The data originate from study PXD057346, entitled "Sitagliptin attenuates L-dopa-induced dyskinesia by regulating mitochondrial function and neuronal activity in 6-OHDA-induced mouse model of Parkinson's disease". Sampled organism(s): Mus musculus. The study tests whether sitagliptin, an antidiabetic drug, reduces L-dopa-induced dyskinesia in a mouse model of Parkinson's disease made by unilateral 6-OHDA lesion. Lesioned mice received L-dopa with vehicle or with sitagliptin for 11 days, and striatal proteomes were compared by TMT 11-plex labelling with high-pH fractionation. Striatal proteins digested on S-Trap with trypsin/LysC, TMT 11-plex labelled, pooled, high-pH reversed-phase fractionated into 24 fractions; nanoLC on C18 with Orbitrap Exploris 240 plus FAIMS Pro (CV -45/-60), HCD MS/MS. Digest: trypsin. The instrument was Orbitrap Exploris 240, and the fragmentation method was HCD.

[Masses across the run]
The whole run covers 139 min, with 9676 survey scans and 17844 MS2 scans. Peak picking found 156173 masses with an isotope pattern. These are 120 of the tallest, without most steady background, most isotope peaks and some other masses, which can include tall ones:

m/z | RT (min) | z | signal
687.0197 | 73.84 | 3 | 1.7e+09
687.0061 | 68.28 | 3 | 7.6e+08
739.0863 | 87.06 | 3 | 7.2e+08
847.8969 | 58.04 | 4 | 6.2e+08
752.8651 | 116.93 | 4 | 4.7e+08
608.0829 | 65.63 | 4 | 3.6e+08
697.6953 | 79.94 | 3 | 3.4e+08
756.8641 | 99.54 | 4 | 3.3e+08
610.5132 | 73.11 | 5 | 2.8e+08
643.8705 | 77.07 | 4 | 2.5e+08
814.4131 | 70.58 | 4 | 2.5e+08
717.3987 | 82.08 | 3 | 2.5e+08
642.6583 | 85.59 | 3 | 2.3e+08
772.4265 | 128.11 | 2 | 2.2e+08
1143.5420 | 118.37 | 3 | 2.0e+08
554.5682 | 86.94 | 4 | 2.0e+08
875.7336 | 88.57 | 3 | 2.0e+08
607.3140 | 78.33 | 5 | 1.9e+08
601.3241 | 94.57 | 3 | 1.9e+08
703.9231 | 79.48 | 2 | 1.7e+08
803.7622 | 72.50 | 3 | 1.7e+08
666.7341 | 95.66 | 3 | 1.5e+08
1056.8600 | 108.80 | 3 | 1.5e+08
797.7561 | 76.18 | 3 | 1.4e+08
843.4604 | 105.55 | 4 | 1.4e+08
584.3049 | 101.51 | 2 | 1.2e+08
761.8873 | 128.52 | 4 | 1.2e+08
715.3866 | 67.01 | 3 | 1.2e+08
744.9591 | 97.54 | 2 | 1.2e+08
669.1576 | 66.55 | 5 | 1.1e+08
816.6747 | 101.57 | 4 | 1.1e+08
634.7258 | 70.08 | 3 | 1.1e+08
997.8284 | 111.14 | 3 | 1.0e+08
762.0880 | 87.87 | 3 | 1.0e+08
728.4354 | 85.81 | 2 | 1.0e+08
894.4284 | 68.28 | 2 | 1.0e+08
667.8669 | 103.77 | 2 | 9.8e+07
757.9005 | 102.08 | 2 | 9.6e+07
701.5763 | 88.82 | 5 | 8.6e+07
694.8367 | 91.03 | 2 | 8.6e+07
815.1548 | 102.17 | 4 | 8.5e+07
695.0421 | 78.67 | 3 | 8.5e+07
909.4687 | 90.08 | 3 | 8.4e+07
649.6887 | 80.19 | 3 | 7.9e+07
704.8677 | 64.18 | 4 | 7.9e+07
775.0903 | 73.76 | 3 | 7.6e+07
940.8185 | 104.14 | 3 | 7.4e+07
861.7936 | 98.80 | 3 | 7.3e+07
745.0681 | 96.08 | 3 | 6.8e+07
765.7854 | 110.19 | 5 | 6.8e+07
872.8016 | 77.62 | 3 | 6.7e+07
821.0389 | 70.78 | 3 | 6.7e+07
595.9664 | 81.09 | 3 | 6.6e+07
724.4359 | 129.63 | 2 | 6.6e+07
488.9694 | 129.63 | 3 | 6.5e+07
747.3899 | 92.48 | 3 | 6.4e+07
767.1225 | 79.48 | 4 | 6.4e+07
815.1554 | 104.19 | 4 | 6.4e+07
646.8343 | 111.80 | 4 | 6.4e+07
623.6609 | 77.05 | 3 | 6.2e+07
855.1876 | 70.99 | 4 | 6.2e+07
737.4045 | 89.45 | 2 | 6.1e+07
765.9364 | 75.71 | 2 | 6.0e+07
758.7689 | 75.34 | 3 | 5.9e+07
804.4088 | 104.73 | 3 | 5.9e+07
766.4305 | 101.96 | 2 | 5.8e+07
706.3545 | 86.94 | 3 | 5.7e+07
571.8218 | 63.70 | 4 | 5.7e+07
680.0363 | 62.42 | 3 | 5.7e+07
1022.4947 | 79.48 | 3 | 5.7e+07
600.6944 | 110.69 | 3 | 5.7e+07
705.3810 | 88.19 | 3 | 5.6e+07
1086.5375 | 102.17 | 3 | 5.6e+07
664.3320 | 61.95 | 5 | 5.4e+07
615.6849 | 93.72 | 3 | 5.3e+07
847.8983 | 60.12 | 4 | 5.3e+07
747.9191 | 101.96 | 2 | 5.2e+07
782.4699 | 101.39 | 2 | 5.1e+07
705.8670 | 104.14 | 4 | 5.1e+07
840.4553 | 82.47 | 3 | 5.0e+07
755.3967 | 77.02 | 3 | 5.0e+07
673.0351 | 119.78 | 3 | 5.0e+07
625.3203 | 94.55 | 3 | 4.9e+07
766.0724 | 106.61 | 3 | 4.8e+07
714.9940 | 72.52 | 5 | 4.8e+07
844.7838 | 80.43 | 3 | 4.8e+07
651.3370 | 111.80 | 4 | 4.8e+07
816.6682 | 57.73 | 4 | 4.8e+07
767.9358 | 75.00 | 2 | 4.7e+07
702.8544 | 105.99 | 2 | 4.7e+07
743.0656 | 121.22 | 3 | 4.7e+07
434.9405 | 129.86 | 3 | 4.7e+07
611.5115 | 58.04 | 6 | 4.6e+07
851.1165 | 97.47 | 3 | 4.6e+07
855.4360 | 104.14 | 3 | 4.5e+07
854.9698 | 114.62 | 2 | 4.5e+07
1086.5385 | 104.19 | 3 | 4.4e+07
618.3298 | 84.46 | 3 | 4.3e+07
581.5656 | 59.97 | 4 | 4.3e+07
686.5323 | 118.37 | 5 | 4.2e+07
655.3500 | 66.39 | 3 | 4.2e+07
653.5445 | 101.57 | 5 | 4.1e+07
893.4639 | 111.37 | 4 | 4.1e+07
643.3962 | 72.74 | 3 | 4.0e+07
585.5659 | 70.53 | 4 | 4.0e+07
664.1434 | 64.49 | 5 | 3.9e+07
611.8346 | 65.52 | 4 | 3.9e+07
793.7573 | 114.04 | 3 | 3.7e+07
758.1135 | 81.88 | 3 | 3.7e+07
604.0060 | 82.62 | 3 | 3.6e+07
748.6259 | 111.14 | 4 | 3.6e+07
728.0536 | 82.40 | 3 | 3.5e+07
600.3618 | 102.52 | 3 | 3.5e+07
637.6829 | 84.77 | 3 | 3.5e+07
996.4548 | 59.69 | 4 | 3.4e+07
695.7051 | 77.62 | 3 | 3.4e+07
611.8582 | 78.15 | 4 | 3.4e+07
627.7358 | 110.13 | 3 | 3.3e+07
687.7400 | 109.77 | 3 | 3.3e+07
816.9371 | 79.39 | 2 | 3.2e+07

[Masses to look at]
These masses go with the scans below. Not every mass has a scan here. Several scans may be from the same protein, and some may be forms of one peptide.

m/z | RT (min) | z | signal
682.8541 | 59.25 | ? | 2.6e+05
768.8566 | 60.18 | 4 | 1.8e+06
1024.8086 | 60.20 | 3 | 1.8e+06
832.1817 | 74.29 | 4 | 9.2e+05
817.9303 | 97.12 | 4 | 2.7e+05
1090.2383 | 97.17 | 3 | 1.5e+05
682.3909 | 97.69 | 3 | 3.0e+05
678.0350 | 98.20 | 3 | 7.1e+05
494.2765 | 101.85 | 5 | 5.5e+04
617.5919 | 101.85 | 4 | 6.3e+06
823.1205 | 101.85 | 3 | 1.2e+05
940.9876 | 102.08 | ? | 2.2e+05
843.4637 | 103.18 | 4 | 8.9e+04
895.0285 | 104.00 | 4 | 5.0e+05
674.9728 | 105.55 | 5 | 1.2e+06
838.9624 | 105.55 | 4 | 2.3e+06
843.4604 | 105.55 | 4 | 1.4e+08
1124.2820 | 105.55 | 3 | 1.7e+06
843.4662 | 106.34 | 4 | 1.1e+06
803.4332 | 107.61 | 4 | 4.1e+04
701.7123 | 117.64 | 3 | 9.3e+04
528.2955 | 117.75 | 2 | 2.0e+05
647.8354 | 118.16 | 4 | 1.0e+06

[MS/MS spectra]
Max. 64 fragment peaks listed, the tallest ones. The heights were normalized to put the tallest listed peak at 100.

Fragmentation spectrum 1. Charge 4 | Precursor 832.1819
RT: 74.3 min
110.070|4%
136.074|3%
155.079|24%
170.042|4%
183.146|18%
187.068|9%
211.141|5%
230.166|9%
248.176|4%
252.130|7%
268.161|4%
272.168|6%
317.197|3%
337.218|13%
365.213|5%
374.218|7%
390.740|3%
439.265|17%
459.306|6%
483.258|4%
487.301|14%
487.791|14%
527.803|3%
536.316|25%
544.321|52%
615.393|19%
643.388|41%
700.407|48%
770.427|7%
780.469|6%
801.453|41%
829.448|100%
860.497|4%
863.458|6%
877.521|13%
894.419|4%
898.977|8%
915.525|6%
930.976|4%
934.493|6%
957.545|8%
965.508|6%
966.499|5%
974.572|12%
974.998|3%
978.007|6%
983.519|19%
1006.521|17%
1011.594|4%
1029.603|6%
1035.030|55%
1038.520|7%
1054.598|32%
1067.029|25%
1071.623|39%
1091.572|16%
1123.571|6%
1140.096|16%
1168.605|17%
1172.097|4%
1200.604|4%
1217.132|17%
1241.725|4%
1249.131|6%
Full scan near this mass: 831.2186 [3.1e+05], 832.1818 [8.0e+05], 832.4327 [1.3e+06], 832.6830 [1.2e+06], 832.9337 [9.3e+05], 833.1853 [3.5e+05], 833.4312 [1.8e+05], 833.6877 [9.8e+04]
Call: [TMT6plex]-SGLGVGEPGPLGGSAAGESQM[Oxidation]GLPPPPAALRPR - 0.99
Marked peaks: PG internal (155.08), PL-CO internal (183.15), GE internal (187.07), PL internal (211.14), tag ion (230.17), PGP internal (252.13), GPL internal (268.16), y2 (272.17), b1 (317.20), PGPL internal (365.21), b2 (374.22), y7 2+ (390.74), y8 2+ (439.27), a3 (459.31), b3 (487.30), y9 2+ (487.79), y10-NH3 2+ (527.80), y10 2+ (536.32), b4 (544.32), a5 (615.39), b5 (643.39), b6 (700.41), y7 (780.47), a7 (801.45), b7 (829.45), y8-NH3 (860.50), y8 (877.52), y18-CH4SO 2+ (898.98), y18 2+ (930.98), y19-CH4SO 2+ (934.49), y9-NH3 (957.55), b9-H2O (965.51), y19 2+ (966.50), y9 (974.57), b9 (983.52), y21-CH4SO 2+ (1006.52), y22-CH4SO 2+ (1035.03), y21 2+ (1038.52), y10-NH3 (1054.60), y22 2+ (1067.03), y10 (1071.62), y23-CH4SO 2+ (1091.57), y23 2+ (1123.57), y24-CH4SO 2+ (1140.10), y25-CH4SO 2+ (1168.61), y24 2+ (1172.10), y25 2+ (1200.60), y26-CH4SO 2+ (1217.13), y12 (1241.73), y26 2+ (1249.13)

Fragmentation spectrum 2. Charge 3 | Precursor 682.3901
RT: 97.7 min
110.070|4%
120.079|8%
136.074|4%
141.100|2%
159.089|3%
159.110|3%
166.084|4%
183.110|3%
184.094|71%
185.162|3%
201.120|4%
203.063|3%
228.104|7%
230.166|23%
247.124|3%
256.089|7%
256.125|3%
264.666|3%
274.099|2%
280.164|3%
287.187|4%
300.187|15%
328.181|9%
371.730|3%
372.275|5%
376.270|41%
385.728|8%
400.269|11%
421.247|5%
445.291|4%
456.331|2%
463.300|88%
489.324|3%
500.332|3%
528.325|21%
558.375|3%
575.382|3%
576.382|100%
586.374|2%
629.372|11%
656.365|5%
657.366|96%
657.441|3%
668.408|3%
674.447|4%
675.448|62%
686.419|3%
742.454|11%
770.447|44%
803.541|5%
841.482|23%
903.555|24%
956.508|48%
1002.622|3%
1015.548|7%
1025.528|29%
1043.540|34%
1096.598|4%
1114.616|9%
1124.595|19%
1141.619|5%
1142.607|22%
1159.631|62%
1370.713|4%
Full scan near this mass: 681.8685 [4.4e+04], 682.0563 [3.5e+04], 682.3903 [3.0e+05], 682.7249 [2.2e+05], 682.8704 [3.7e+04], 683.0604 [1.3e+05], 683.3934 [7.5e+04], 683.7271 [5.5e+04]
Call: [TMT6plex]-GIQEIADSVK[Succinyl]VLSK[TMT6plex] - 0.90
Marked peaks: LS-H2O internal (183.11), LS internal (201.12), DS internal (203.06), tag ion (230.17), ADS-H2O internal (256.09), ADS internal (274.10), b1 (287.19), VLS internal (300.19), VK[Succinyl] internal (328.18), a2 (372.28), y1 (376.27), b2 (400.27), y2-H2O (445.29), y2 (463.30), a3 (500.33), b3 (528.33), y3-H2O (558.38), y3 (576.38), a4 (629.37), b4 (657.37), y4-H2O (657.44), y4 (675.45), a5 (742.45), b5 (770.45), b6 (841.48), y5 (903.56), b7 (956.51), y6 (1002.62), a8 (1015.55), b8-H2O (1025.53), b8 (1043.54), a9 (1114.62), b9-H2O (1124.60), b9 (1142.61), b10 (1370.71)

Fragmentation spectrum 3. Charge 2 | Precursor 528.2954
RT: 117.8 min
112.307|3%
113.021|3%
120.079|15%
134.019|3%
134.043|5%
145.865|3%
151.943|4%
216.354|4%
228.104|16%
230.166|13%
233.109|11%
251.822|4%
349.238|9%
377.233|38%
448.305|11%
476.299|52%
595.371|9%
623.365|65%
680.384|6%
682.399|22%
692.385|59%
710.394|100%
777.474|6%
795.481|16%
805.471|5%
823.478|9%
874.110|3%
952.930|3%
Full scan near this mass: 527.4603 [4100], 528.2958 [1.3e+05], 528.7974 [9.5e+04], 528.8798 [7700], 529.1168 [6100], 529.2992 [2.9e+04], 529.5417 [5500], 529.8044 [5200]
Call: [TMT6plex]-FVFSLVD - 0.99
Marked peaks: Imm-F (120.08), y1 (134.04), tag ion (230.17), y2 (233.11), a1 (349.24), b1 (377.23), a2 (448.31), b2 (476.30), a3 (595.37), b3 (623.37), a4 (682.40), b4-H2O (692.39), b4 (710.39), a5 (795.48), b5-H2O (805.47), b5 (823.48)

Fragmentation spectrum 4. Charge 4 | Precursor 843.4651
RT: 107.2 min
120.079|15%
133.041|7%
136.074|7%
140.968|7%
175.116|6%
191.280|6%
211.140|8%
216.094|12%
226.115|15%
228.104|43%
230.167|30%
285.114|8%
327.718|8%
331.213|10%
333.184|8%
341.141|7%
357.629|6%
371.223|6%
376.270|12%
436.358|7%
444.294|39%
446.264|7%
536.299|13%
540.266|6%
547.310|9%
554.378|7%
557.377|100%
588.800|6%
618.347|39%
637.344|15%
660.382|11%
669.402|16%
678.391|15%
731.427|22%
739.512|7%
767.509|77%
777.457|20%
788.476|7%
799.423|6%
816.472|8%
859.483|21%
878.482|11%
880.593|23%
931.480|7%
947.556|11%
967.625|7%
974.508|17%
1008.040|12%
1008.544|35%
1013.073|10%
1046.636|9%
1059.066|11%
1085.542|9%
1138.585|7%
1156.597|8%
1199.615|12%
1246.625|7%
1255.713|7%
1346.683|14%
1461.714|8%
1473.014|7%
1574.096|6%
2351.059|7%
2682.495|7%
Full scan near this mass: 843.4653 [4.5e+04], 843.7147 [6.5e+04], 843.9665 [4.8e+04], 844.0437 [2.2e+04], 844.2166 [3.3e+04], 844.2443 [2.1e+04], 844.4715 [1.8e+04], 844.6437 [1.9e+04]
Call: [TMT6plex]-TIIPLISQC[Carbamidomethyl]TPK[TMT6plex]VDFPQDQLATLTGR - 0.99
Marked peaks: Imm-F (120.08), Imm-C(cam) (133.04), y1 (175.12), IP internal (211.14), SQ internal (216.09), PQ internal (226.12), tag ion (230.17), b1 (331.21), y3 (333.18), PQD internal (341.14), b2 (444.29), y4 (446.26), y5 (547.31), PK[TMT6plex]V internal (554.38), b3 (557.38), y6 (618.35), PK[TMT6plex]VD internal (669.40), y7 (731.43), a5 (739.51), b5 (767.51), PK[TMT6plex]VDF internal (816.47), y8 (859.48), b6 (880.59), b7 (967.63), y9 (974.51), y16 2+ (1008.04), b14 2+ (1013.07), y10-NH3 (1085.54), y18 2+ (1138.59), y11 (1199.62), b9 (1255.71), y12 (1346.68), y13 (1461.71)

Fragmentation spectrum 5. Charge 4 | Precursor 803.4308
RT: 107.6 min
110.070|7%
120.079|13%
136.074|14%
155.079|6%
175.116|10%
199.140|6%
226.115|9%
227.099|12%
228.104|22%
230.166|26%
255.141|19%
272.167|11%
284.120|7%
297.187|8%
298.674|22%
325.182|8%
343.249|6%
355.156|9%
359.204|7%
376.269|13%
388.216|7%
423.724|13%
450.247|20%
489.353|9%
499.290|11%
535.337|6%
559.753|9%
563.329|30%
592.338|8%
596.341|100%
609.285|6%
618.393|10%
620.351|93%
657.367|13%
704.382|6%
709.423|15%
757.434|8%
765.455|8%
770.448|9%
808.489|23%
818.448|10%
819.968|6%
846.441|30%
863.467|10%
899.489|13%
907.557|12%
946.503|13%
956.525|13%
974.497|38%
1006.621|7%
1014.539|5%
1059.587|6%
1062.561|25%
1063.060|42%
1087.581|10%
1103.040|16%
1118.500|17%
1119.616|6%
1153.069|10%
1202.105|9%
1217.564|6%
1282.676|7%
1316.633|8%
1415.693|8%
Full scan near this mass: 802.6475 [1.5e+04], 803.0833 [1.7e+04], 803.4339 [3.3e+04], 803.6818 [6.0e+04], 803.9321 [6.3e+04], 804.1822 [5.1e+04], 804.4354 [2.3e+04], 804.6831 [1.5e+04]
Call: [TMT6plex]-YLGPEQLPDC[Carbamidomethyl]LK[TMT6plex]GC[Carbamidomethyl]DVVVIPAGVPR - 0.85; something else - 0.15
Marked peaks: Imm-Y (136.07), y1 (175.12), PAG internal (226.12), tag ion (230.17), y2-NH3 (255.14), y2 (272.17), GPE internal (284.12), y6 2+ (298.67), PAGV internal (325.18), PEQ internal (355.16), y5 (499.29), a3 (535.34), b3 (563.33), y6 (596.34), y7 (709.42), y8 (808.49), y9 (907.56), y10 (1006.62), b15 2+ (1103.04), b17 2+ (1202.11)

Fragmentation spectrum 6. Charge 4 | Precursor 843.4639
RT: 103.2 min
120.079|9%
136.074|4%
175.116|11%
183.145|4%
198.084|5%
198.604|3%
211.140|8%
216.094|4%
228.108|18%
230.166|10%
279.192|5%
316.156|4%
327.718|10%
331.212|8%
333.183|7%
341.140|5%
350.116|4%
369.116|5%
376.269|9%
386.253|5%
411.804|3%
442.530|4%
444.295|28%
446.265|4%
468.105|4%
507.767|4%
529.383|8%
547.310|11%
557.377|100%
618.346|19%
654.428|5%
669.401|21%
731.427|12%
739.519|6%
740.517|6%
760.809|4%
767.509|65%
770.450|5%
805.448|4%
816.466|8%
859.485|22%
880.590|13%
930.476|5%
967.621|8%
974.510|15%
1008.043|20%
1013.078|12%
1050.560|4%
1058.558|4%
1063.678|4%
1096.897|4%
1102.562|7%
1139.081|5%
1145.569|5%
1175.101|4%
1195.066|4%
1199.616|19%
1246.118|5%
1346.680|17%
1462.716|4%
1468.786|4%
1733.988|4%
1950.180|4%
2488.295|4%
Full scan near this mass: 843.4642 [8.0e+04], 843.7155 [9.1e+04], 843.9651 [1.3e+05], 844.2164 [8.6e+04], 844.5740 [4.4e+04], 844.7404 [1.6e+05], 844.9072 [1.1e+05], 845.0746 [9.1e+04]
The same precursor as scan 4, but 4 min earlier. The peaks in common include scan 4's y5, y6, y7, y8, y9, y11, y12 and y16 2+.
Call: [TMT6plex]-TIIPLISQC[Carbamidomethyl]TPK[TMT6plex]VDFPQDQLATLTGR - 0.99
Marked peaks: Imm-F (120.08), y1 (175.12), IP-CO internal (183.15), SQ-H2O internal (198.08), IP internal (211.14), SQ internal (216.09), tag ion (230.17), y3-NH3 (316.16), b1 (331.21), y3 (333.18), PQD internal (341.14), b2 (444.30), y4 (446.27), a3 (529.38), y5 (547.31), b3 (557.38), y6 (618.35), b4 (654.43), PK[TMT6plex]VD internal (669.40), y7 (731.43), a5 (739.52), b5 (767.51), PK[TMT6plex]VDF internal (816.47), y8 (859.49), b6 (880.59), b7 (967.62), y9 (974.51), y16 2+ (1008.04), b14 2+ (1013.08), y17 2+ (1058.56), y10 (1102.56), y11 (1199.62), y20 2+ (1246.12), y12 (1346.68)

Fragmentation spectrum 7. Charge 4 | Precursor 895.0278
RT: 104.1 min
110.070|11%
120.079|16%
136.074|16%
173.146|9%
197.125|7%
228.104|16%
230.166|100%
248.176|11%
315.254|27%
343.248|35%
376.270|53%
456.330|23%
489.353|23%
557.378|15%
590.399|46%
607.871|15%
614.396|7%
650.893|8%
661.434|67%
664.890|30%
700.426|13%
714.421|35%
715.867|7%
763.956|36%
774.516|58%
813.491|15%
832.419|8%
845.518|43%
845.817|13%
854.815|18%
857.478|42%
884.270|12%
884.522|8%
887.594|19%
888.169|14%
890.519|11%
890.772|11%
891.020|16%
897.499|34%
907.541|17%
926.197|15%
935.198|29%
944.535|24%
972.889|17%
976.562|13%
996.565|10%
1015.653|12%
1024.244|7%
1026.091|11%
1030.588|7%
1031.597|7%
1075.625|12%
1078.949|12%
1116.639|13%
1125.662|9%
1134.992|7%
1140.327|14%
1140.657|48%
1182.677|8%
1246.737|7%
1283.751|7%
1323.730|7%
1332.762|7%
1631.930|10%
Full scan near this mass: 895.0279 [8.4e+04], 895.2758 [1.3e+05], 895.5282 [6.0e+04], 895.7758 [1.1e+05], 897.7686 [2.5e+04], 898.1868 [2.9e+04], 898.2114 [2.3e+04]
Call: [TMT6plex]-ILTGGADK[TMT6plex]NVVVFDK[TMT6plex]STEQILATLK[TMT6plex] - 0.99
Marked peaks: Imm-F (120.08), tag ion (230.17), a1 (315.25), b1 (343.25), y1 (376.27), b2 (456.33), y2 (489.35), b3 (557.38), y3 (590.40), b8 2+ (607.87), b4 (614.40), y4 (661.43), b9 2+ (664.89), b10 2+ (714.42), b11 2+ (763.96), y5 (774.52), b12 2+ (813.49), y11 2+ (845.52), b18 3+ (854.82), b7 (857.48), y6 (887.59), prec-H2O 4+ (890.52), prec-NH3 4+ (890.77), prec-NH3 4+ isotope (891.02), b19 3+ (897.50), y18 3+ (907.54), b20 3+ (935.20), b14 2+ (944.54), b21 3+ (972.89), y13 2+ (976.56), b22 3+ (996.57), y7 (1015.65), y14 2+ (1026.09), y15 2+ (1075.63), y24 3+ (1078.95), y16-NH3 2+ (1116.64), y10 (1332.76)

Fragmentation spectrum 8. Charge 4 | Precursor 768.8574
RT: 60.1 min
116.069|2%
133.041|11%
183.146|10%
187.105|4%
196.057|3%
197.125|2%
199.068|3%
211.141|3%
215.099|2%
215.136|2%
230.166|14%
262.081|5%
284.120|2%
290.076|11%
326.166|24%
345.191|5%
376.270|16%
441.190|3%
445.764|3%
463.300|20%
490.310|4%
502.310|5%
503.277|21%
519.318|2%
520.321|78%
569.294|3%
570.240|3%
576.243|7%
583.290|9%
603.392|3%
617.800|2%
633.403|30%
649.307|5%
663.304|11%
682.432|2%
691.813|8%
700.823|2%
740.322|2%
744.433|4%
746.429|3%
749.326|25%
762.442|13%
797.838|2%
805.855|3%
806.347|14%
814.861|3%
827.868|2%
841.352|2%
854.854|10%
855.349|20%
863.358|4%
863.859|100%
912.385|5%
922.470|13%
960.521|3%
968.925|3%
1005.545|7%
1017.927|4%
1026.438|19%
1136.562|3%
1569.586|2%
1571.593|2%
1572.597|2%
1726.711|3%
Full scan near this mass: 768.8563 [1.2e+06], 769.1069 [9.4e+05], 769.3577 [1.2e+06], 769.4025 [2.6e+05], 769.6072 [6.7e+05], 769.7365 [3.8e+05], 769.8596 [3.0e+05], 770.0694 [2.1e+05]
Call: [TMT6plex]-DK[TMT6plex]STDC[Carbamidomethyl]C[Carbamidomethyl]GDNDPIDVC[Carbamidomethyl]EIGSK[TMT6plex] - 0.99
Marked peaks: Imm-C(cam) (133.04), PI-CO internal (183.15), DV-CO internal (187.11), PI internal (211.14), DV internal (215.10), tag ion (230.17), C[Carbamidomethyl]E-CO internal (262.08), C[Carbamidomethyl]E internal (290.08), DPI internal (326.17), b1 (345.19), y1 (376.27), DPID internal (441.19), b4 2+ (445.76), y2 (463.30), y3-H2O (502.31), b5 2+ (503.28), y3 (520.32), b6 2+ (583.29), y4 (633.40), b7 2+ (663.30), b8 2+ (691.81), b9-H2O 2+ (740.32), y5-H2O (744.43), b9 2+ (749.33), y5 (762.44), b10-NH3 2+ (797.84), b10 2+ (806.35), b11-H2O 2+ (854.85), b11-NH3 2+ (855.35), b11 2+ (863.86), b12 2+ (912.39), y6 (922.47), b13 2+ (968.93), b5 (1005.55), b14-NH3 2+ (1017.93), b14 2+ (1026.44), y8 (1136.56), b11 (1726.71)

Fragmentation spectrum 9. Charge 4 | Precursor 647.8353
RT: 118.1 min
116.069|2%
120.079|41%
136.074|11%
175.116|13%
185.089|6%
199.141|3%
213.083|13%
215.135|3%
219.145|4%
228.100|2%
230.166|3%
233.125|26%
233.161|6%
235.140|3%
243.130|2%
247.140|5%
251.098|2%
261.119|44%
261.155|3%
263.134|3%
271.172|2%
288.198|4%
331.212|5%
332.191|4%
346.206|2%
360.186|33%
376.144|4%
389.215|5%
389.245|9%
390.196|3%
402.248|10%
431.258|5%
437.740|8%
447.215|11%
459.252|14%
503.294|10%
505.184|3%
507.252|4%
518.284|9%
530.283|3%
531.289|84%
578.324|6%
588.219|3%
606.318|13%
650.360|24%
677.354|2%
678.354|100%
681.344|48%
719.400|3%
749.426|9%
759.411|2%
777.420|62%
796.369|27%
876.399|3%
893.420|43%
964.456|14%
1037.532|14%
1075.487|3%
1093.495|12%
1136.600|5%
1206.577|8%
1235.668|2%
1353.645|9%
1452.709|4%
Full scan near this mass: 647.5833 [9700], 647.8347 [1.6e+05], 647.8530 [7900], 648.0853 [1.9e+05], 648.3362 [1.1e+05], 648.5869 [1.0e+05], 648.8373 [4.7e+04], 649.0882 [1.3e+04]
Call: [TMT6plex]-TAEFVPYVVFIEAPDYETLR - 0.99
Marked peaks: Imm-F (120.08), Imm-Y (136.07), y1 (175.12), PD-CO internal (185.09), VV internal (199.14), PD internal (213.08), TL internal (215.14), FV-CO internal (219.15), tag ion (230.17), PY-CO internal (233.13), FI-CO internal (233.16), YV-CO internal (235.14), IE internal (243.13), FV internal (247.14), PY internal (261.12), FI internal (261.16), YV internal (263.13), y2-NH3 (271.17), y2 (288.20), b1 (331.21), VVF internal (346.21), VPY internal (360.19), PDY internal (376.14), y3 (389.25), FIE internal (390.20), b2 (402.25), y7 2+ (447.22), VPYV internal (459.25), a3 (503.29), PDYE internal (505.18), FVPY internal (507.25), y4 (518.28), b3 (531.29), PYVVF internal (606.32), a4 (650.36), b4 (678.35), y5 (681.34), PYVVFI internal (719.40), a5 (749.43), b5-H2O (759.41), b5 (777.42), y6 (796.37), y7-NH3 (876.40), y7 (893.42), y8 (964.46), b7 (1037.53), y9-H2O (1075.49), y9 (1093.50), b8 (1136.60), y10 (1206.58), b9 (1235.67), y11 (1353.65), y12 (1452.71)

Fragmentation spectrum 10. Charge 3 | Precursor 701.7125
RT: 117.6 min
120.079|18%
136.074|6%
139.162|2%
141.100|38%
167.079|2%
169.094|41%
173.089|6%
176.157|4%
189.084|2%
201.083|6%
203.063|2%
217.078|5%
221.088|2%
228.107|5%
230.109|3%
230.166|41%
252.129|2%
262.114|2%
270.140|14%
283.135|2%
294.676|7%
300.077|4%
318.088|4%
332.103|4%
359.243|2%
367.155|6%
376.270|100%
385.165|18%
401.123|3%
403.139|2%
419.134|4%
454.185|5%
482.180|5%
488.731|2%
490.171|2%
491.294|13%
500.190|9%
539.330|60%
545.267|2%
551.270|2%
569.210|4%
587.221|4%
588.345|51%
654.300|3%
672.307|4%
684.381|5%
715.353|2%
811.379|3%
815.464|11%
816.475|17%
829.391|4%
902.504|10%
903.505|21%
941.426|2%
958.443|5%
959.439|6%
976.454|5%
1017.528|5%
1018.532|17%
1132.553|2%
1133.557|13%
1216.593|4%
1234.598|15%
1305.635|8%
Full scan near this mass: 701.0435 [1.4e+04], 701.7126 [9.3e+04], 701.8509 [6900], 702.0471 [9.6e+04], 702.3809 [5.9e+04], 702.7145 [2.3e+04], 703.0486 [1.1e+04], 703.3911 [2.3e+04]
Call: QTAVSVENFIAELLPDK[TMT6plex] - 0.90
Marked peaks: Imm-F (120.08), b2 (230.11), tag ion (230.17), b3-H2O (283.14), y3 2+ (294.68), y1-NH3 (359.24), y1 (376.27), y2 (491.29), y3 (588.35), b7 (715.35), b8-H2O (811.38), b8 (829.39), b9-H2O (958.44), b9-NH3 (959.44), b9 (976.45)

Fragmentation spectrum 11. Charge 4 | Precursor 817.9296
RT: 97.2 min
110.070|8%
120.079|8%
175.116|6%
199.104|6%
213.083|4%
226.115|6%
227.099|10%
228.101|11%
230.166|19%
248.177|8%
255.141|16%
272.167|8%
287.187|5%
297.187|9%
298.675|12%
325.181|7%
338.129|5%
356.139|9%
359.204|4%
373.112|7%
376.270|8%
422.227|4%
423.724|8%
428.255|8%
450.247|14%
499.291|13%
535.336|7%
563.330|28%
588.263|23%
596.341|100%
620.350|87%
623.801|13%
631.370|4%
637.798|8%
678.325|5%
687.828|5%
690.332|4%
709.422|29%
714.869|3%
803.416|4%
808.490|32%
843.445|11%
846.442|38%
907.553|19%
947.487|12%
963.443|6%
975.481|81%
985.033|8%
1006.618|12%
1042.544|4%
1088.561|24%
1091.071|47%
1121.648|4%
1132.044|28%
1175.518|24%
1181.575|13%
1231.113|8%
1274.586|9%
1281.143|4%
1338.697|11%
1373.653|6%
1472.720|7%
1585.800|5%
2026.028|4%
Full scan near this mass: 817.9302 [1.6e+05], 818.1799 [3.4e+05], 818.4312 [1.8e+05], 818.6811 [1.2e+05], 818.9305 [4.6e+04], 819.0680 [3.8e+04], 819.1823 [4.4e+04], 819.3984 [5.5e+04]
Compared with scan 5, the neutral mass is about 58.00 Da heavier. Recurring here: scan 5's y2, y5, y6, y6 2+, y7, y8, y9 and y10. Moved by the same mass, divided by the ion's charge: that scan's b15 2+ to 1132.04 (b16 2+ here), b17 2+ to 1231.11 (b18 2+ here).
Call: [TMT6plex]-GYLGPEQ[Deamidated]LPDC[Carbamidomethyl]LK[TMT6plex]GC[Carbamidomethyl]DVVVIPAGVPR - 0.99
Marked peaks: y1 (175.12), PE-CO internal (199.10), PD internal (213.08), PAG internal (226.12), PE internal (227.10), tag ion (230.17), y2-NH3 (255.14), y2 (272.17), b1 (287.19), y6 2+ (298.68), PAGV internal (325.18), PEQ[Deamidated]-H2O internal (338.13), PEQ[Deamidated] internal (356.14), PDC[Carbamidomethyl] internal (373.11), y4 (428.26), b2 (450.25), y5 (499.29), a3 (535.34), b3 (563.33), y6 (596.34), b4 (620.35), C[Carbamidomethyl]LK[TMT6plex] internal (631.37), K[TMT6plex]GC[Carbamidomethyl]D internal (690.33), y7 (709.42), y8 (808.49), PDC[Carbamidomethyl]LK[TMT6plex] internal (843.45), b6 (846.44), y9 (907.55), a7 (947.49), b7 (975.48), y16 2+ (985.03), y10 (1006.62), y17 2+ (1042.54), b8 (1088.56), y18 2+ (1091.07), y11 (1121.65), b16 2+ (1132.04), b17 2+ (1181.58), b18 2+ (1231.11), y13 (1338.70)

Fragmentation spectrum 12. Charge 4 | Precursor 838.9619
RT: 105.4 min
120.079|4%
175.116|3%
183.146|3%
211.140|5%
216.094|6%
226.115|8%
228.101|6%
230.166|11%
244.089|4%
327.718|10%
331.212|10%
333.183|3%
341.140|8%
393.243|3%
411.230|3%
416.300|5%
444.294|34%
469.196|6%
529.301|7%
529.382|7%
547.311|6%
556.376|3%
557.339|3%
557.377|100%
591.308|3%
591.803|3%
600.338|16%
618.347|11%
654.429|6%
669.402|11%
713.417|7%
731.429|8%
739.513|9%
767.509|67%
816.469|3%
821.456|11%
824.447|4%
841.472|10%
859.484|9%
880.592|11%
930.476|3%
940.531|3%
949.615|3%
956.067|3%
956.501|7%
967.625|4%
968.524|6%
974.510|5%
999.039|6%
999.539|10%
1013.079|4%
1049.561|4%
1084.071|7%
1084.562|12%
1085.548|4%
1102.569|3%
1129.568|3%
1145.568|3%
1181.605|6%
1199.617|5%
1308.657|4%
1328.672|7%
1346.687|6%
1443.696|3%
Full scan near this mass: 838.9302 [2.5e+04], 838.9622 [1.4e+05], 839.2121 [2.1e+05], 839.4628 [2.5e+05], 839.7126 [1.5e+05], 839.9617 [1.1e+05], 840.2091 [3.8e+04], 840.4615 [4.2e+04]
Call: unidentified

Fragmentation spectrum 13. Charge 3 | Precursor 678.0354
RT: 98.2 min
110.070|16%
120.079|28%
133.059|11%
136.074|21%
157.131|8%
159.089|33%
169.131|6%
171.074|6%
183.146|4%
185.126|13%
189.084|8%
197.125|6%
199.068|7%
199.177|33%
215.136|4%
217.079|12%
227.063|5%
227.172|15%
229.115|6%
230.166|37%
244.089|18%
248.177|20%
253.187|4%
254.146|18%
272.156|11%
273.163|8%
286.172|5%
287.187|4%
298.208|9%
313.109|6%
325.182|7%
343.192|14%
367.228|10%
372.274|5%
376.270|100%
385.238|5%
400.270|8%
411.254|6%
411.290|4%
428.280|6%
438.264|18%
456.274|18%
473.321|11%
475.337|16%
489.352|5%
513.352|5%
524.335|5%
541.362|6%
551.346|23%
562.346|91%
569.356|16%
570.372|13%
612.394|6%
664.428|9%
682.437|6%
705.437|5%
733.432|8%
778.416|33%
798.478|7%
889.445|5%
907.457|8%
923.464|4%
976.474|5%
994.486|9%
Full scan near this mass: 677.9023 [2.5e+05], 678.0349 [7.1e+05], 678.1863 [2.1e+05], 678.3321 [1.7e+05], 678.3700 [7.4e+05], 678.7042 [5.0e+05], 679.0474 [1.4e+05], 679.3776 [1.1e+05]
Call: ILGTLALIDQSETDWK[TMT6plex] - 0.95
Marked peaks: LA-CO internal (157.13), Imm-W (159.09), LA internal (185.13), SE-CO internal (189.08), TL-H2O internal (197.13), SE-H2O internal (199.07), a2 (199.18), TL internal (215.14), SE internal (217.08), b2 (227.17), ID internal (229.12), tag ion (230.17), DQ internal (244.09), LGT-H2O internal (254.15), LGT internal (272.16), y2-NH3 2+ (273.16), TLA internal (286.17), LAL internal (298.21), GTLA internal (343.19), b4-H2O (367.23), y1 (376.27), b4 (385.24), LALI internal (411.29), a6 (541.36), b6-H2O (551.35), y2 (562.35), b6 (569.36), b7-H2O (664.43), b7 (682.44), y4 (778.42), y5-H2O (889.45), y5 (907.46), y6-H2O (976.47), y6 (994.49)

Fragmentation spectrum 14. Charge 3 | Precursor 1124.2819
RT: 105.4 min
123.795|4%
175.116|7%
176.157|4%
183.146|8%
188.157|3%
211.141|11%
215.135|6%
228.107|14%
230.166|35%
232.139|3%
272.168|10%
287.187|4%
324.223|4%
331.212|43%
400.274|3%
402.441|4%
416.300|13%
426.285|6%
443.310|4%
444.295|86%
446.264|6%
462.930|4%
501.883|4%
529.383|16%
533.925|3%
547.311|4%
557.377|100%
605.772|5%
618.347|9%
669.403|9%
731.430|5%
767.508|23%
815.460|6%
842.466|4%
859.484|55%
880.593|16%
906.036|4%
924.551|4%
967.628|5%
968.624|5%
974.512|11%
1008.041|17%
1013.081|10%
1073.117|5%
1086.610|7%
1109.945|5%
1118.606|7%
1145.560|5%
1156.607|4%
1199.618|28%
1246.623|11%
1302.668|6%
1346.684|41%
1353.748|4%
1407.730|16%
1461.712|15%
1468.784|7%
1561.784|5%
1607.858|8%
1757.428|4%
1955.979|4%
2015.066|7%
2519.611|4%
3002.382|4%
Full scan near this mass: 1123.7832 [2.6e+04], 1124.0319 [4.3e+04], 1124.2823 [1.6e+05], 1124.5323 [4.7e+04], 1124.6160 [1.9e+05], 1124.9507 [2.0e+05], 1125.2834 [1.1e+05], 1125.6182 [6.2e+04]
The same neutral mass as scan 6, at another charge, but 2 min later. Shared peaks include scan 6's y5, y6, y7, y8, y9, y11, y12 and y16 2+.
Call: [TMT6plex]-TIIPLISQC[Carbamidomethyl]TPK[TMT6plex]VDFPQDQLATLTGR - 0.99
Marked peaks: y1 (175.12), IP-CO internal (183.15), IP internal (211.14), TL internal (215.14), tag ion (230.17), y2 (232.14), IIP internal (324.22), b1 (331.21), a2 (416.30), b2-H2O (426.29), b2 (444.30), y4 (446.26), a3 (529.38), y5 (547.31), b3 (557.38), y6 (618.35), PK[TMT6plex]VD internal (669.40), y7 (731.43), b5 (767.51), y8-NH3 (842.47), y8 (859.48), b6 (880.59), b12 2+ (906.04), b7 (967.63), b7 isotope (968.62), y9 (974.51), y16 2+ (1008.04), b14 2+ (1013.08), b15 2+ (1086.61), prec-NH3 3+ (1118.61), y11 (1199.62), y21 2+ (1302.67), y12 (1346.68), y23 2+ (1407.73), y13 (1461.71), y16 (2015.07)

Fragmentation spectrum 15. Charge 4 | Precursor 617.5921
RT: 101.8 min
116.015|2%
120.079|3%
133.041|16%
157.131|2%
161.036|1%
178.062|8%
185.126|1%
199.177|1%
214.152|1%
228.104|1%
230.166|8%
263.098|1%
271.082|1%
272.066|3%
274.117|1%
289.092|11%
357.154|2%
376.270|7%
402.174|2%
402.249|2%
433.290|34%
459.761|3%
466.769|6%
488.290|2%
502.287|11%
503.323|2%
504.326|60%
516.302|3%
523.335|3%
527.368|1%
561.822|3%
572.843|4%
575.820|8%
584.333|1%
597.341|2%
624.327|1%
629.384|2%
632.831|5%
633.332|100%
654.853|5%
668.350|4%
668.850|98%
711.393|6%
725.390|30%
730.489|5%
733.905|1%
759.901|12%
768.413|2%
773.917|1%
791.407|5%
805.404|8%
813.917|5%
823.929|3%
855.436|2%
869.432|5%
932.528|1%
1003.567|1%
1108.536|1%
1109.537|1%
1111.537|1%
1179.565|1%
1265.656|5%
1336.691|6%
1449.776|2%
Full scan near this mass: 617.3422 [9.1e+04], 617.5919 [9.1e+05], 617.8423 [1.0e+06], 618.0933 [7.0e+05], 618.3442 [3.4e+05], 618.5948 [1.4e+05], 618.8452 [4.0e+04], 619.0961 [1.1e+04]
Call: [TMT6plex]-SK[TMT6plex]EEAFDAIC[Carbamidomethyl]QLIAGK[TMT6plex] - 0.99
Marked peaks: Imm-F (120.08), Imm-C(cam) (133.04), AI-CO internal (157.13), AI internal (185.13), tag ion (230.17), FD internal (263.10), IC[Carbamidomethyl] internal (274.12), C[Carbamidomethyl]Q internal (289.09), y1 (376.27), IC[Carbamidomethyl]Q internal (402.17), b3 2+ (402.25), y2 (433.29), b4 2+ (466.77), b5 2+ (502.29), y3 (504.33), b6 2+ (575.82), b7-H2O 2+ (624.33), b7 2+ (633.33), b8 2+ (668.85), b9 2+ (725.39), y5 (730.49), y12-NH3 2+ (759.90), y12 2+ (768.41), b10 2+ (805.40), y13-H2O 2+ (823.93), b11 2+ (869.43), b4 (932.53), b5 (1003.57), b7 (1265.66), b8 (1336.69), b9 (1449.78)

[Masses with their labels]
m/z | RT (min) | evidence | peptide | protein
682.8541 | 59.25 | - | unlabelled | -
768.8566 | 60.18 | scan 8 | [TMT6plex]-DK[TMT6plex]STDC[Carbamidomethyl]C[Carbamidomethyl]GDNDPIDVC[Carbamidomethyl]EIGSK[TMT6plex] | Ppa2
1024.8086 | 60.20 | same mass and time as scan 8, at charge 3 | [TMT6plex]-DK[TMT6plex]STDC[Carbamidomethyl]C[Carbamidomethyl]GDNDPIDVC[Carbamidomethyl]EIGSK[TMT6plex] | Ppa2
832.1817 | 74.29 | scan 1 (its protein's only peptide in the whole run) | [TMT6plex]-SGLGVGEPGPLGGSAAGESQM[Oxidation]GLPPPPAALRPR | Gipc1 (rests on one peptide)
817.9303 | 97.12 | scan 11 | [TMT6plex]-GYLGPEQ[Deamidated]LPDC[Carbamidomethyl]LK[TMT6plex]GC[Carbamidomethyl]DVVVIPAGVPR | Mdh2
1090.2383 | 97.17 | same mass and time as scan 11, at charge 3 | [TMT6plex]-GYLGPEQ[Deamidated]LPDC[Carbamidomethyl]LK[TMT6plex]GC[Carbamidomethyl]DVVVIPAGVPR | Mdh2
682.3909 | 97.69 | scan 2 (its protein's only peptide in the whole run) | [TMT6plex]-GIQEIADSVK[Succinyl]VLSK[TMT6plex] | Pdhx (rests on one peptide)
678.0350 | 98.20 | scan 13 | ILGTLALIDQSETDWK[TMT6plex] | Ppa2
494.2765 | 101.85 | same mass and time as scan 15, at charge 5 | [TMT6plex]-SK[TMT6plex]EEAFDAIC[Carbamidomethyl]QLIAGK[TMT6plex] | Tppp3
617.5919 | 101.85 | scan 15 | [TMT6plex]-SK[TMT6plex]EEAFDAIC[Carbamidomethyl]QLIAGK[TMT6plex] | Tppp3
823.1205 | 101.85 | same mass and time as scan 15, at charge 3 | [TMT6plex]-SK[TMT6plex]EEAFDAIC[Carbamidomethyl]QLIAGK[TMT6plex] | Tppp3
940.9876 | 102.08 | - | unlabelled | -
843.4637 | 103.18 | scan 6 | [TMT6plex]-TIIPLISQC[Carbamidomethyl]TPK[TMT6plex]VDFPQDQLATLTGR | Mdh2
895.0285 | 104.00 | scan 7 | [TMT6plex]-ILTGGADK[TMT6plex]NVVVFDK[TMT6plex]STEQILATLK[TMT6plex] | Prpf19
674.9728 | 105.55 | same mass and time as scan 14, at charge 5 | [TMT6plex]-TIIPLISQC[Carbamidomethyl]TPK[TMT6plex]VDFPQDQLATLTGR | Mdh2
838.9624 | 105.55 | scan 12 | unlabelled | -
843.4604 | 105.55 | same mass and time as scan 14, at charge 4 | [TMT6plex]-TIIPLISQC[Carbamidomethyl]TPK[TMT6plex]VDFPQDQLATLTGR | Mdh2
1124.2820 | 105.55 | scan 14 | [TMT6plex]-TIIPLISQC[Carbamidomethyl]TPK[TMT6plex]VDFPQDQLATLTGR | Mdh2
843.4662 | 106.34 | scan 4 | [TMT6plex]-TIIPLISQC[Carbamidomethyl]TPK[TMT6plex]VDFPQDQLATLTGR | Mdh2
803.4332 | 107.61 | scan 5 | [TMT6plex]-YLGPEQLPDC[Carbamidomethyl]LK[TMT6plex]GC[Carbamidomethyl]DVVVIPAGVPR | Mdh2
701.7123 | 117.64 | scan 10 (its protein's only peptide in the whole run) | QTAVSVENFIAELLPDK[TMT6plex] | Prrc1 (rests on one peptide)
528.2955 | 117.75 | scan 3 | [TMT6plex]-FVFSLVD | Mdh2
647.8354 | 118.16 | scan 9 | [TMT6plex]-TAEFVPYVVFIEAPDYETLR | Mpp2

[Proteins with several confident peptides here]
- Scans 3, 4, 5, 6, 11 and 14: 4 peptides of Malate dehydrogenase, mitochondrial (Mdh2, P08249). These scans cover residues 79-104, 204-229 and 258-264 of its 338 residues.
- Scans 8 and 13: 2 peptides of Inorganic pyrophosphatase 2, mitochondrial (Ppa2, Q91VM9). These scans cover residues 151-171 and 183-198 of its 330 residues.